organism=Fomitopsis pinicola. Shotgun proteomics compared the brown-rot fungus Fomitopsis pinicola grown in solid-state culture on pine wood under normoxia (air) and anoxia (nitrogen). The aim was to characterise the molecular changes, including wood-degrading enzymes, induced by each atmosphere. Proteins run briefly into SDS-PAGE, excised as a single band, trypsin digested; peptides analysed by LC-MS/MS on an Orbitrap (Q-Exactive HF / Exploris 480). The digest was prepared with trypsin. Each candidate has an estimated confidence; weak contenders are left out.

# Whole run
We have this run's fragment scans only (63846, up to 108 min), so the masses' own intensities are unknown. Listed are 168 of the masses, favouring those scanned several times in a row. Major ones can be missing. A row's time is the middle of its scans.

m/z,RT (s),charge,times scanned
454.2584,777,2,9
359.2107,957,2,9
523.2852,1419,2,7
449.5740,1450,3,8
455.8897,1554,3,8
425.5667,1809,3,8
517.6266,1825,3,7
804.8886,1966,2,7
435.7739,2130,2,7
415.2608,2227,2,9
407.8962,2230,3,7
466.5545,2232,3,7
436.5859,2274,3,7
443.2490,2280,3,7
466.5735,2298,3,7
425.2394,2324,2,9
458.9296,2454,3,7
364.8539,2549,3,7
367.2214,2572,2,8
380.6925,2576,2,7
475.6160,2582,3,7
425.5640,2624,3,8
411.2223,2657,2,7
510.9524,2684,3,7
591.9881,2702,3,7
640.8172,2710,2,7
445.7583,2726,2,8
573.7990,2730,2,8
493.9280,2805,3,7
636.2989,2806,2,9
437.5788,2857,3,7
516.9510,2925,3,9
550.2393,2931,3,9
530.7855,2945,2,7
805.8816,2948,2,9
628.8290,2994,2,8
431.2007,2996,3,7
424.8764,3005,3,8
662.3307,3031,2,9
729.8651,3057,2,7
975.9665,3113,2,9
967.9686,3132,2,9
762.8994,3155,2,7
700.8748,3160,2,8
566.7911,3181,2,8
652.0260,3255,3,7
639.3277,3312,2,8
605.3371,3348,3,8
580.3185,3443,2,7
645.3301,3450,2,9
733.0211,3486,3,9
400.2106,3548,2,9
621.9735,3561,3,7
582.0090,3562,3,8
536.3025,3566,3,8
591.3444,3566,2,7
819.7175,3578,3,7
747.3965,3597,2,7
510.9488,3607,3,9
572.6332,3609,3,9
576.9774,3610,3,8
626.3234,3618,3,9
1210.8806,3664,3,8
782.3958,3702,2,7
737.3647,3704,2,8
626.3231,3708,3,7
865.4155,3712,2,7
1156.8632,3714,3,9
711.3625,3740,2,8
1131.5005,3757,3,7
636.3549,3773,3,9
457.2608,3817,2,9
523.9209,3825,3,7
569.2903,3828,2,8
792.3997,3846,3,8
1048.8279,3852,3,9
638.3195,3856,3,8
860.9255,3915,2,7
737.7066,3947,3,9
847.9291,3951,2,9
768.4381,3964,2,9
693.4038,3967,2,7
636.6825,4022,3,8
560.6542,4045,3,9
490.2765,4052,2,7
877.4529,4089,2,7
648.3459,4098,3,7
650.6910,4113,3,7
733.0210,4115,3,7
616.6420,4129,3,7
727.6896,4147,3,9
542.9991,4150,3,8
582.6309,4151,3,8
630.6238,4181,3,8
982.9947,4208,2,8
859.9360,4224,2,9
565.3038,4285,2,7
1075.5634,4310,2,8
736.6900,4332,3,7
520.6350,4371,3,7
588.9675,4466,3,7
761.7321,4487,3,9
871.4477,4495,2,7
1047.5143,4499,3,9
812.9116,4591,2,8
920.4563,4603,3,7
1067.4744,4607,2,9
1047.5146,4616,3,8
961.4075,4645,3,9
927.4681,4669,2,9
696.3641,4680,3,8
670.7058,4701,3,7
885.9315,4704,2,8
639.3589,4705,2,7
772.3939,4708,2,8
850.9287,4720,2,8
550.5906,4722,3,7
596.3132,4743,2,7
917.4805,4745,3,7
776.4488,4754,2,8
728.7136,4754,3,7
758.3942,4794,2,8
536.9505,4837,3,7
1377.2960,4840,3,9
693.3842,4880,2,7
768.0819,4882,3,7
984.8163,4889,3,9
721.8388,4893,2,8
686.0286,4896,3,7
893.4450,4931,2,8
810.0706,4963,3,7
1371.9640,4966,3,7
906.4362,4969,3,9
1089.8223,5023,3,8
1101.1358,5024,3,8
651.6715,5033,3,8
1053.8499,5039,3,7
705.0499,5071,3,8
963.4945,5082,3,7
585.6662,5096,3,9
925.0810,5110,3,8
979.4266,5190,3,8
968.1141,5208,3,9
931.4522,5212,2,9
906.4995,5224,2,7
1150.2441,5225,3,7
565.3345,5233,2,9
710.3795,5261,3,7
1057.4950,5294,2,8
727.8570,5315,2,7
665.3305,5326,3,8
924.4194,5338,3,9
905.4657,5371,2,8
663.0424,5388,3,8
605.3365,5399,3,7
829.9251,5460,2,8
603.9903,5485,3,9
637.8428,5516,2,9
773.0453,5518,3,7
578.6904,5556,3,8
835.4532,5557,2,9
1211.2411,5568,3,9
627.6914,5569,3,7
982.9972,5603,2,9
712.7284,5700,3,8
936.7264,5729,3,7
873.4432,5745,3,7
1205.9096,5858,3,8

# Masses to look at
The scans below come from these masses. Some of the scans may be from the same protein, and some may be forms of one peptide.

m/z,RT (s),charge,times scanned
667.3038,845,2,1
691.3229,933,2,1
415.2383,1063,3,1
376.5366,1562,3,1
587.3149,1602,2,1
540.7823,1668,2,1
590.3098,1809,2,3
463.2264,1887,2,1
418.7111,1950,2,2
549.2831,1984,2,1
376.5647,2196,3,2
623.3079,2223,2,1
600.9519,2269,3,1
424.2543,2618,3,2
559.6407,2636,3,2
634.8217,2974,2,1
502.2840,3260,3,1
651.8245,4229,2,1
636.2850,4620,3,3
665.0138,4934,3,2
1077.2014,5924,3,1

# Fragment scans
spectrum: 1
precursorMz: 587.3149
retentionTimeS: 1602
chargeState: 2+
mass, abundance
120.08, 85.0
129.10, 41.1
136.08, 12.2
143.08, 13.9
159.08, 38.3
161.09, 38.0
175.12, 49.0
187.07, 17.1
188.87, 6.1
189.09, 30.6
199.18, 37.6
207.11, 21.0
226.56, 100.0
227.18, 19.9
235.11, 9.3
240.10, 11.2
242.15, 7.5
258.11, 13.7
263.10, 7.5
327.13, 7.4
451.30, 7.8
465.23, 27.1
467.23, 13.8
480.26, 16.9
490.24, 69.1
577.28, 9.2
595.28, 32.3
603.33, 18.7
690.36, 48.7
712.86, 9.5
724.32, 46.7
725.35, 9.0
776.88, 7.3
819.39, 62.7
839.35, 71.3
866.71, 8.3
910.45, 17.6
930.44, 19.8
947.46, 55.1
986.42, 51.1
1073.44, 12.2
What each peak is:
- y1, 175.12
- y5, 490.24
- y6, 603.33
- y7, 690.36
- y8, 819.39
- y9, 947.46
- b2, 227.18
- y9-17, 930.44
- y9-18^2, 465.23
- a2, 199.18
Possible sequences: {"ILQESLGGNSR": "confident"}
Probable co-eluting peptide: TSFDEQYER [z=2] - b2 189.09, y3 467.23, y4 595.28, y5 724.32, y7 986.42

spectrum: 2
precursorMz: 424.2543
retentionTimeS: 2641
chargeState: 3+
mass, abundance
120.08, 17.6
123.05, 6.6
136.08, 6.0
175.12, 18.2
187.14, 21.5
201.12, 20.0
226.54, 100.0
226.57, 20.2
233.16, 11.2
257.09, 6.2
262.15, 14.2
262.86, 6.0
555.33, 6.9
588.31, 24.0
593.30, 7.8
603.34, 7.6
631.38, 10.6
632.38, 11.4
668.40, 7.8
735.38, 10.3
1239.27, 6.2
What each peak is:
- y1, 175.12
- y2, 262.15
- y5, 603.34
- b5, 555.33
- b6, 668.40
Possible sequences: {"RPLSTIILDSR": "probable"}

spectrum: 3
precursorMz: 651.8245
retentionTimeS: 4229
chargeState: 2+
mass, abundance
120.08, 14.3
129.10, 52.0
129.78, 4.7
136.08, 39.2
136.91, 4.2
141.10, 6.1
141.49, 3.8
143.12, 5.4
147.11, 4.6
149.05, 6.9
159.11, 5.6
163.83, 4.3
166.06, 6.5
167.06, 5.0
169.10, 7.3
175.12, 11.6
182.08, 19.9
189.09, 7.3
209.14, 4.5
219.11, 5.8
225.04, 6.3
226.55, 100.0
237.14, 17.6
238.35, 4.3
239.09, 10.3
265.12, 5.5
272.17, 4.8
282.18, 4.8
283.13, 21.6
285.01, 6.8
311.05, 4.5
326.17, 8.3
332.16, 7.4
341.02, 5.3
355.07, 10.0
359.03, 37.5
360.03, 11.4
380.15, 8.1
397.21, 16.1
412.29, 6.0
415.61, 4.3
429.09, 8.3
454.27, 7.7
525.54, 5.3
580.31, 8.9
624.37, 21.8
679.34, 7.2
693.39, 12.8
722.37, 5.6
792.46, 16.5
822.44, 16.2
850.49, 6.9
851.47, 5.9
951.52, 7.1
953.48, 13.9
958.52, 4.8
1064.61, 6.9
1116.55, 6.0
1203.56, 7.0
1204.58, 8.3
What each peak is:
- y1, 175.12
- y4, 580.31
- y5, 693.39
- y6, 822.44
- y7, 953.48
- y8, 1116.55
- y9, 1203.56
- b2-18, 169.10
- b3-18, 332.16
- a2, 159.11
- Imm-Y, 136.08
Possible sequences: {"VSYMEIYLER": "confident"}

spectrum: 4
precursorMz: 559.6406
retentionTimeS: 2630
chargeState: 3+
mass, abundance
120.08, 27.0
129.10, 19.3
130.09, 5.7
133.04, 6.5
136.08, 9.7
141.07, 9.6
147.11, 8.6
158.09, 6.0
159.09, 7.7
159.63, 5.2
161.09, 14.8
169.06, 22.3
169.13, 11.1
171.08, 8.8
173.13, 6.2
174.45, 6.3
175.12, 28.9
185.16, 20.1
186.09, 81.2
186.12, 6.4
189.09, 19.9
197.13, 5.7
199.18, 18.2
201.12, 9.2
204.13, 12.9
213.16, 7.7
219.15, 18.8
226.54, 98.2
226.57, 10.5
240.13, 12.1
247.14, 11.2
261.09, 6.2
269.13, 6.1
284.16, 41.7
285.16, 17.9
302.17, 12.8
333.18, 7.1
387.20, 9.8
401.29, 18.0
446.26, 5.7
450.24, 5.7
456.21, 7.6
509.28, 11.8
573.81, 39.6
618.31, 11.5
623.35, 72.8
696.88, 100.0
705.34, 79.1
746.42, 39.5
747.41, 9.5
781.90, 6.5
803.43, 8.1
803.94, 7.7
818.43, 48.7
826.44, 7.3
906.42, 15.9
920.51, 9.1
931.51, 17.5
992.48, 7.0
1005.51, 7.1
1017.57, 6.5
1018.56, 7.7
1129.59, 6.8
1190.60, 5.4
What each peak is:
- y1, 175.12
- y3, 401.29
- y10^2, 573.81
- y11^2, 623.35
- y12^2, 696.88
- y13^2, 746.42
- y14^2, 803.43
- b2, 186.09
- b3, 285.16
- b10, 1005.51
- y7-17, 826.44
- y10-17, 1129.59
- b2-17, 169.06
- a2, 158.09
- VT-28 internal, 173.13
- VT internal, 201.12
- VF-28 internal, 219.15
- VF internal, 247.14
- Imm-F, 120.08
Possible sequences: {"ANVFVTTTGNRDIIR": "confident"}
Probable co-eluting peptide: TSLISGDLEGK [z=2] - y1 147.11, b2 189.09, y2 204.13, b3 302.17, y3 333.18, y4 446.26, y6 618.31, y7 705.34, y8 818.43, y9 931.51

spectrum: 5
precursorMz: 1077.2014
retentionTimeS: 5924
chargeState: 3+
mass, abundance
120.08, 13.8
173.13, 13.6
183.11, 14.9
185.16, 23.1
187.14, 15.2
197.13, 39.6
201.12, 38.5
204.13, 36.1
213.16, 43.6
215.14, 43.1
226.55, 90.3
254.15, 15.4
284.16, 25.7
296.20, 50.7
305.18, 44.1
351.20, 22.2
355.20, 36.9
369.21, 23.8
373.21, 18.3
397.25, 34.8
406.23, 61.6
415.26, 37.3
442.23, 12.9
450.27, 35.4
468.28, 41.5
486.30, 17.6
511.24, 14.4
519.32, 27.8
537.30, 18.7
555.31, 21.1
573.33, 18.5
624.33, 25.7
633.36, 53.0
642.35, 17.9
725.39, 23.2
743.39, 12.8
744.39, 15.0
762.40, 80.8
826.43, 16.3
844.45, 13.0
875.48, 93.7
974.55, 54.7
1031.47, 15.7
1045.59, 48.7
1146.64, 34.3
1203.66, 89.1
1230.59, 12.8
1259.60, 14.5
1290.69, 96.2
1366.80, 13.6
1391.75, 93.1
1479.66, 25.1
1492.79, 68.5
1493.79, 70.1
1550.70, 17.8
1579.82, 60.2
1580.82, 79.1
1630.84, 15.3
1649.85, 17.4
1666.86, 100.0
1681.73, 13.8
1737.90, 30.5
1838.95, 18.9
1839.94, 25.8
What each peak is:
- y9, 1031.47
- y13, 1479.66
- y14, 1550.70
- y15, 1681.73
- y23^2, 1230.59
- b2, 213.16
- a2, 185.16
Possible sequences: {"VLVTEIDPINALQAAMAGYEVTTMEDAAHR": "possible"}
Probable co-eluting peptide: LTVTASSTTSGTAVIENLTTGK [z=2] - y2 204.13, b2 215.14, y3 305.18, y4 406.23, b4 415.26, b5 486.30, y5 519.32, b6 573.33, y6 633.36, y7 762.40, y8 875.48, y9 974.55, y10 1045.59, y11 1146.64, y12 1203.66, y13 1290.69, y14 1391.75, y15 1492.79, y16 1579.82, y17 1666.86, y18 1737.90, y19 1838.95

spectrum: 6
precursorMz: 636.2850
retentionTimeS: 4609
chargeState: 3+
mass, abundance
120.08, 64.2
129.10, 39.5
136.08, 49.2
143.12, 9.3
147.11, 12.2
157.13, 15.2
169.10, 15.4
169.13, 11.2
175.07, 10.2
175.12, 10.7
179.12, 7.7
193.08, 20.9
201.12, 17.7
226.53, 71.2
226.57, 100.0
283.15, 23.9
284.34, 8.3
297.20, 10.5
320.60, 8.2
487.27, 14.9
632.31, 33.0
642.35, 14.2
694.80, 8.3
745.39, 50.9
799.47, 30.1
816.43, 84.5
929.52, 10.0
What each peak is: no ion series assigned
Possible sequences: unassigned

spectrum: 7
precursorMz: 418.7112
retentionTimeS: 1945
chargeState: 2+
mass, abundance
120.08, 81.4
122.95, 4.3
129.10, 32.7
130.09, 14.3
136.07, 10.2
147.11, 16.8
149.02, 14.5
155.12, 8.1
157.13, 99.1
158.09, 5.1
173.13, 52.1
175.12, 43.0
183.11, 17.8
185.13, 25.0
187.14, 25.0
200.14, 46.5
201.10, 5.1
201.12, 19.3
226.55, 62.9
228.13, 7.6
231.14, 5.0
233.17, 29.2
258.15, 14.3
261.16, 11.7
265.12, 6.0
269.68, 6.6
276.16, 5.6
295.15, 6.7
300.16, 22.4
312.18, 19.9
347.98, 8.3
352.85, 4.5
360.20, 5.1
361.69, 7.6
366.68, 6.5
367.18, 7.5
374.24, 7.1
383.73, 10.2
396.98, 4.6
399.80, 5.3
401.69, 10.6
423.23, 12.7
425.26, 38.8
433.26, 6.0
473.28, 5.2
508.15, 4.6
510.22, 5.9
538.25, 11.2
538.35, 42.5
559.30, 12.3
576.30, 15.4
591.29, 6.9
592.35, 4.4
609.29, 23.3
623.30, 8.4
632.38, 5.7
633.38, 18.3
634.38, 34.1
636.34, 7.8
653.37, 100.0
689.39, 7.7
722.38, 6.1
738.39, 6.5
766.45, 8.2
What each peak is:
- y1, 147.11
- y2, 276.16
- y3, 423.23
- y4, 538.25
- y5, 609.29
- y6, 722.38
- y6^2, 361.69
- b2, 228.13
- y1-18, 129.10
- y1-17, 130.09
- y2-18, 258.15
- a2, 200.14
- Imm-F, 120.08
Possible sequences: {"NLADFEK": "confident"}
Probable co-eluting peptide: ALDLLHR [z=2] - y1 175.12, b2 185.13, b3 300.16, y2 312.18, y3 425.26, y4 538.35, y5 653.37, y6 766.45

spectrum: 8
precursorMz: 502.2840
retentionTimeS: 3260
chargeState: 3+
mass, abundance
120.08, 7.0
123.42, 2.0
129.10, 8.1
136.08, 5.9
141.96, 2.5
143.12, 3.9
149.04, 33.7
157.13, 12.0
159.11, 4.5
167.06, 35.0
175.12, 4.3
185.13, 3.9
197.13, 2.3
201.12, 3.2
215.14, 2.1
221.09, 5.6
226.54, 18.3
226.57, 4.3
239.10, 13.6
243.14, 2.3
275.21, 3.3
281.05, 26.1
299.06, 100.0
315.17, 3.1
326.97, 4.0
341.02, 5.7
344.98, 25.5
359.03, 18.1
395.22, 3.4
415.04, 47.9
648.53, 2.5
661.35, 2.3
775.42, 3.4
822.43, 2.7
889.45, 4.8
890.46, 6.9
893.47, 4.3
What each peak is:
- y2, 275.21
- y7, 822.43
- y8, 893.47
- b2, 185.13
- y1-18, 129.10
- a2, 157.13
- Imm-F, 120.08
Possible sequences: {"AISVQLAEFDGVKK": "probable"}

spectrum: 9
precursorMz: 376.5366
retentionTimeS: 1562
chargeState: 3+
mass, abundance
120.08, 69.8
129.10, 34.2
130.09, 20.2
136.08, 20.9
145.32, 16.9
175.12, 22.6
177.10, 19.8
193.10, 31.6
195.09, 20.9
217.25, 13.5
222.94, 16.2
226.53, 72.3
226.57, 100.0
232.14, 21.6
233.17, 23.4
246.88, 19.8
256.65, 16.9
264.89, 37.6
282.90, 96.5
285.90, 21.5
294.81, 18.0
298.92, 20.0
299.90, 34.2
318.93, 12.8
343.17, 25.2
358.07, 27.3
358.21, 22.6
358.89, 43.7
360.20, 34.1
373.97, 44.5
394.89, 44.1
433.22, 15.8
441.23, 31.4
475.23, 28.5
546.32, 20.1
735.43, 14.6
What each peak is:
- y1, 175.12
- y2, 232.14
- y3, 360.20
- y4, 475.23
- b4, 441.23
- y3-17, 343.17
- Imm-F, 120.08
Possible sequences: {"VFHGVLDQGR": "confident"}

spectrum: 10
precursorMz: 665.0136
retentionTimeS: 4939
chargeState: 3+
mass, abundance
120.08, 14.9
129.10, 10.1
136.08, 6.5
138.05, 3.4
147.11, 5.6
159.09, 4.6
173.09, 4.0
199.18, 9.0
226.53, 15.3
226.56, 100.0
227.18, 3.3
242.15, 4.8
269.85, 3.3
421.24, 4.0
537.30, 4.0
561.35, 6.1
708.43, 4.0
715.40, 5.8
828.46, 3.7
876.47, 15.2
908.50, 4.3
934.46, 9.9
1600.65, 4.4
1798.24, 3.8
What each peak is: no ion series assigned
Possible sequences: unassigned

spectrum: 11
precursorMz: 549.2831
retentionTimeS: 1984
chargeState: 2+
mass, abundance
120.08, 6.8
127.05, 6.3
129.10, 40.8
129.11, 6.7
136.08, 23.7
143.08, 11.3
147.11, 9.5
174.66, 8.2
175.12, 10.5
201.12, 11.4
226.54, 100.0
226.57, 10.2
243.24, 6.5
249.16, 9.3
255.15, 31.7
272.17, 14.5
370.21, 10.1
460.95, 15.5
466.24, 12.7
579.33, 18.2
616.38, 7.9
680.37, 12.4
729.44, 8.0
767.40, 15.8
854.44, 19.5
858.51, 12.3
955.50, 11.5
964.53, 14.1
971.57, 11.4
What each peak is:
- y1, 175.12
- y4, 466.24
- y5, 579.33
- y6, 680.37
- y7, 767.40
- y8, 854.44
- b2, 143.08
- Imm-F, 120.08
- Imm-R, 129.11
Possible sequences: {"AATSSTLSFGR": "confident"}

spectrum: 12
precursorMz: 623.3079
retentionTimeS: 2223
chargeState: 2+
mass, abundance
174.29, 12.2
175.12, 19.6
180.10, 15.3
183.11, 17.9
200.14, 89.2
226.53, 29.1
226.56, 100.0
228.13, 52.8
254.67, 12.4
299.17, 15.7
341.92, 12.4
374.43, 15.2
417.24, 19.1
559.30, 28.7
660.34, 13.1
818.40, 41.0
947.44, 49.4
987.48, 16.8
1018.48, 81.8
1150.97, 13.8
What each peak is:
- y1, 175.12
- y5, 660.34
- y7, 818.40
- y8, 947.44
- y9, 1018.48
- b2, 228.13
- b3, 299.17
- a2, 200.14
Possible sequences: {"NLAESAQDLER": "confident"}

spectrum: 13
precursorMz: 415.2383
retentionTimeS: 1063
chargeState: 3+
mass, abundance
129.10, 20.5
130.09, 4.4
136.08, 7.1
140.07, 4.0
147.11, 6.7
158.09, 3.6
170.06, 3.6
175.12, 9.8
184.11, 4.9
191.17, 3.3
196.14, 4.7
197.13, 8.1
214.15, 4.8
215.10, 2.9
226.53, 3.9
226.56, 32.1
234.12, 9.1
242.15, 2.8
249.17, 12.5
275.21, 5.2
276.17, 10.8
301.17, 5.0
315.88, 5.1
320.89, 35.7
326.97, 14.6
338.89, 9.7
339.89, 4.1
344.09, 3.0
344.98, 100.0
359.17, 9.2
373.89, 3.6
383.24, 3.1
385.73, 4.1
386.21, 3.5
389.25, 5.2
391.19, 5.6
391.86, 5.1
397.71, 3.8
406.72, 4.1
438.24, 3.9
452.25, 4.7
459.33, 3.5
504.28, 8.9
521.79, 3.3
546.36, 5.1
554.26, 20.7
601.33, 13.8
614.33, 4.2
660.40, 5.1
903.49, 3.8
What each peak is:
- y1, 147.11
- y2, 275.21
- y4, 459.33
- y5, 546.36
- y6, 660.40
- y8, 903.49
- y8^2, 452.25
- b2, 242.15
- y1-18, 129.10
- y1-17, 130.09
- y7-18^2, 385.73
- b4-18, 438.24
- a2, 214.15
Possible sequences: {"QLVDQNSALKK": "probable"}

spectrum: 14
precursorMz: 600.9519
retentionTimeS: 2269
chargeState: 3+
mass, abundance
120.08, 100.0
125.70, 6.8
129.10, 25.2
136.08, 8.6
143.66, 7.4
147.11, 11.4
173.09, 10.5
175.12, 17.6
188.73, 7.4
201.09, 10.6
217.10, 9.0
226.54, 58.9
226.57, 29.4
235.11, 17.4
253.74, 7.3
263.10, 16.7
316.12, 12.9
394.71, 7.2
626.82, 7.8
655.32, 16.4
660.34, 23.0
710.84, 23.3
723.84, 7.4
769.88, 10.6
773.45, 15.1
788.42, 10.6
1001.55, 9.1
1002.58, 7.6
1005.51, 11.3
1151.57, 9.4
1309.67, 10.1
What each peak is:
- y1, 175.12
- y5, 660.34
- y6, 788.42
- y6^2, 394.71
- y9, 1151.57
- y10^2, 626.82
- y11^2, 655.32
- y13^2, 769.88
- b2, 263.10
- y12-17^2, 710.84
- a2, 235.11
- Imm-F, 120.08
Possible sequences: {"FDTQGTFSEKDEQLR": "confident"}

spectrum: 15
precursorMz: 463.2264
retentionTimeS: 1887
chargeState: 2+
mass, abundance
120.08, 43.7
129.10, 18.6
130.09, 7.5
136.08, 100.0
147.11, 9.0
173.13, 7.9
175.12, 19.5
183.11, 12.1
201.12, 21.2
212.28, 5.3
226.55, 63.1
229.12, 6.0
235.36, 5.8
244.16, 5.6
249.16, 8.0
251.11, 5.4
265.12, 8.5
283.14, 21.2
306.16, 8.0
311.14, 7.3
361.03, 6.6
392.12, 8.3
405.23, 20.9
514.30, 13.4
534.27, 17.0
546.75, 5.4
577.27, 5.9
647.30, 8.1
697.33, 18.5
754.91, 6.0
What each peak is:
- y1, 175.12
- y2, 306.16
- y3, 405.23
- y4, 534.27
- y5, 697.33
- b2, 229.12
- a2, 201.12
- Imm-Y, 136.08
Possible sequences: {"EVYEVMR": "confident"}

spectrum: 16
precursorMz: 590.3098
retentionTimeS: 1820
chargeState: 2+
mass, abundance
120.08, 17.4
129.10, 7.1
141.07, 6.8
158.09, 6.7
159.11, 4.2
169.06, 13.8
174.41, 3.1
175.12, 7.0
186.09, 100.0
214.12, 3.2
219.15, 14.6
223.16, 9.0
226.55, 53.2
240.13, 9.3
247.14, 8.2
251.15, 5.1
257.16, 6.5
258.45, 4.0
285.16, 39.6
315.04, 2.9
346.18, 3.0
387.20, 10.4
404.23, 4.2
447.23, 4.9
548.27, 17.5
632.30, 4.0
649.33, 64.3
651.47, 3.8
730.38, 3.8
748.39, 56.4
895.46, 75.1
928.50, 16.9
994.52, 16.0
Relative to scan 4, this peptide measures about 497.29 Da lighter. Shared peaks include scan 4's b2, b3 and y1.
What each peak is:
- y1, 175.12
- y3, 346.18
- y4, 447.23
- y6, 649.33
- y7, 748.39
- y8, 895.46
- y9, 994.52
- b2, 186.09
- b3, 285.16
- y6-17, 632.30
- y7-18, 730.38
- b2-17, 169.06
- a2, 158.09
- a3, 257.16
- NV internal, 214.12
- VF-28 internal, 219.15
- VF internal, 247.14
- Imm-F, 120.08
Possible sequences: {"ANVFVTTTGNR": "confident"}

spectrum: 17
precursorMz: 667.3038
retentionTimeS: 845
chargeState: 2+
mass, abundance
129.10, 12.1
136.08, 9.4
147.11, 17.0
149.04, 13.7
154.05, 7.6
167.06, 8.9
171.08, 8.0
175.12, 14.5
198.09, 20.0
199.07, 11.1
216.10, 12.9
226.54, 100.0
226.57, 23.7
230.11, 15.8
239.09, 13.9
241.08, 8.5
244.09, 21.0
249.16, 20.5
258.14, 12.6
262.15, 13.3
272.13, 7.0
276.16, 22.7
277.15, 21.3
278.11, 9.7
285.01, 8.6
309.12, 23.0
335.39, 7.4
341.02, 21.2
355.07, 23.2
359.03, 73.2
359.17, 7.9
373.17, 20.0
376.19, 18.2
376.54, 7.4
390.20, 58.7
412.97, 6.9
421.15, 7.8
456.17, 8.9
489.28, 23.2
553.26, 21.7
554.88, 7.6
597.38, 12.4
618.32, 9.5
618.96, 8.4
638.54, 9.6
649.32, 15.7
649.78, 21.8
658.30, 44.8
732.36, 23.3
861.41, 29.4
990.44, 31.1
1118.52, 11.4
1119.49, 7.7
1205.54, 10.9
What each peak is:
- y1, 175.12
- y2, 262.15
- y3, 376.19
- y4, 489.28
- y5, 618.32
- y6, 732.36
- y7, 861.41
- y8, 990.44
- y9, 1118.52
- y10, 1205.54
- b2, 216.10
- y3-17, 359.17
- b2-18, 198.09
- b2-17, 199.07
- b4-17, 456.17
- precursor-18^2, 658.30
Possible sequences: {"QSQEENELNSR": "confident"}

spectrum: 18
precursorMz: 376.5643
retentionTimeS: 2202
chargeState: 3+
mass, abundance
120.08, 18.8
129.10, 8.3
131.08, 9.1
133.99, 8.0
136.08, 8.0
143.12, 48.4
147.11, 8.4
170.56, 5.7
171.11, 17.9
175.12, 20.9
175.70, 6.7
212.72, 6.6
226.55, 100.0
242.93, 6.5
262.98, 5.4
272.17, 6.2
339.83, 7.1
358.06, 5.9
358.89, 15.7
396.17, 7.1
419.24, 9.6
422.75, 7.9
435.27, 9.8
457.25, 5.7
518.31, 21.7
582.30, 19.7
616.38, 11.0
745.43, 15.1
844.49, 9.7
What each peak is:
- y1, 175.12
- y5, 616.38
- y7, 844.49
- y7^2, 422.75
- b2, 171.11
- a2, 143.12
Possible sequences: {"IGIVEEAIKR": "confident"}

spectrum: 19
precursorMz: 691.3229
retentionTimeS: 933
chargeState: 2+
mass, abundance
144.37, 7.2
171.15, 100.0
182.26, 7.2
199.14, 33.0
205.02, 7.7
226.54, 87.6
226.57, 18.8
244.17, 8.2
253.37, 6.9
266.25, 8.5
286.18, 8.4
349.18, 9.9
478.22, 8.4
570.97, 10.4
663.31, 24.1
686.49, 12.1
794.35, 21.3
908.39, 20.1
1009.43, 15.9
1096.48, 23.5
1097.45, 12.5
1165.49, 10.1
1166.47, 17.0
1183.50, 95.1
What each peak is:
- y3, 349.18
- y4, 478.22
- y6, 663.31
- y7, 794.35
- y8, 908.39
- y9, 1009.43
- y10, 1096.48
- y11, 1183.50
- b2, 199.14
- b3, 286.18
- y11-18, 1165.49
- y11-17, 1166.47
- a2, 171.15
Possible sequences: {"VVSSTNMNAESSR": "confident"}

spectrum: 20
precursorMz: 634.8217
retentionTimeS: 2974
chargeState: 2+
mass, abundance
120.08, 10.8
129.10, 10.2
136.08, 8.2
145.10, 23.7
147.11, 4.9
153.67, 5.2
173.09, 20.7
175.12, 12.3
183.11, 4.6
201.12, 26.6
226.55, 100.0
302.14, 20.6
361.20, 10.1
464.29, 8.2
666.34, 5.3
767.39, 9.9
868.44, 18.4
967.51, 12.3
What each peak is:
- y1, 147.11
- y4, 464.29
- y6, 666.34
- y7, 767.39
- y8, 868.44
- y9, 967.51
- b2, 173.09
- b3, 302.14
- y1-18, 129.10
- a2, 145.10
- VT-18 internal, 183.11
- VT internal, 201.12
- Imm-F, 120.08
Possible sequences: {"TAEVTTSDFGLK": "confident"}

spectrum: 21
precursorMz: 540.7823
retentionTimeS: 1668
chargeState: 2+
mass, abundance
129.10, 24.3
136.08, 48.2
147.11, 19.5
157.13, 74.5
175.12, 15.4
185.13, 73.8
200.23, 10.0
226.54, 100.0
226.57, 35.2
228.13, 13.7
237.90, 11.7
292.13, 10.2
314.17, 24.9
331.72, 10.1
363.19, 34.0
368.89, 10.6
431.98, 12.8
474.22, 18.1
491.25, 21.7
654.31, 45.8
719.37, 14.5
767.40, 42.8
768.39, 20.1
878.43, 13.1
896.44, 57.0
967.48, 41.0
What each peak is:
- y1, 147.11
- y3, 363.19
- y4, 491.25
- y5, 654.31
- y6, 767.40
- y7, 896.44
- y8, 967.48
- b2, 185.13
- b3, 314.17
- y1-18, 129.10
- y4-17, 474.22
- y7-18, 878.43
- a2, 157.13
- YQ internal, 292.13
- Imm-Y, 136.08
Possible sequences: {"LAELYQSEK": "confident"}

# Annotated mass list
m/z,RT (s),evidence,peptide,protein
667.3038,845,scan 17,QSQEENELNSR,Kinesin motor domain-containing protein (S8FYL1)
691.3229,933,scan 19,VVSSTNMNAESSR,Kinesin motor domain-containing protein (S8FYL1)
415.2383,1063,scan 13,QLVDQNSALKK,Kinesin motor domain-containing protein (S8FYL1)
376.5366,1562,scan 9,VFHGVLDQGR,PCI domain-containing protein (S8FKV7)
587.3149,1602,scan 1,ILQESLGGNSR,Kinesin motor domain-containing protein (S8FYL1)
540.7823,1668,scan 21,LAELYQSEK,PCI domain-containing protein (S8FKV7)
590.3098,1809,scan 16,ANVFVTTTGNR,Adenosylhomocysteinase (S8F8I7)
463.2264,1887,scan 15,EVYEVMR,Kinesin motor domain-containing protein (S8FYL1)
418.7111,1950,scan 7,NLADFEK,PCI domain-containing protein (S8FKV7)
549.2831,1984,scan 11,AATSSTLSFGR,Kinesin motor domain-containing protein (S8FYL1)
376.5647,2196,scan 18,IGIVEEAIKR,Formin binding protein (S8DTJ1)
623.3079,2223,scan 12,NLAESAQDLER,Kinesin motor domain-containing protein (S8FYL1)
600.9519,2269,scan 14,FDTQGTFSEKDEQLR,Kinesin motor domain-containing protein (S8FYL1)
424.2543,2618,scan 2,RPLSTIILDSR,AAA+ ATPase domain-containing protein (S8EBE9)
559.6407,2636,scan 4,ANVFVTTTGNRDIIR,Adenosylhomocysteinase (S8F8I7)
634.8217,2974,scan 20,TAEVTTSDFGLK,AAA+ ATPase domain-containing protein (S8EBE9)
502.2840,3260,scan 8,AISVQLAEFDGVKK,Kinesin motor domain-containing protein (S8FYL1)
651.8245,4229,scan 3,VSYMEIYLER,Kinesin motor domain-containing protein (S8FYL1)
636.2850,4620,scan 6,unlabelled,-
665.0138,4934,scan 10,unlabelled,-
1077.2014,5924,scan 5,VLVTEIDPINALQAAMAGYEVTTMEDAAHR (uncertain),"Adenosylhomocysteinase (S8F8I7), if the peptide is right"

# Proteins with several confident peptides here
- Scans 1, 3, 8, 11, 12, 13, 14, 15, 17 and 19: 10 peptides of Kinesin motor domain-containing protein (FOMPIDRAFT_1021204, S8FYL1, Fomitopsis schrenkii). These scans cover residues 140-149, 186-192, 199-211, 294-304, 575-589, 635-645, 752-762, 766-779, 838-848 and 904-914 of its 969 residues.
- Scans 2 and 20: 2 peptides of AAA+ ATPase domain-containing protein (FOMPIDRAFT_1118749, S8EBE9, Fomitopsis schrenkii). These scans cover residues 97-108 and 217-227 of its 533 residues.
- Scans 4 and 16: 2 peptides of Adenosylhomocysteinase (FOMPIDRAFT_1024815, S8F8I7, Fomitopsis schrenkii). These scans cover residues 267-281 of its 430 residues. Scan 5 may belong here too.
- Scans 7, 9 and 21: 3 peptides of PCI domain-containing protein (FOMPIDRAFT_1024375, S8FKV7, Fomitopsis schrenkii). These scans cover residues 54-62, 299-305 and 374-383 of its 423 residues.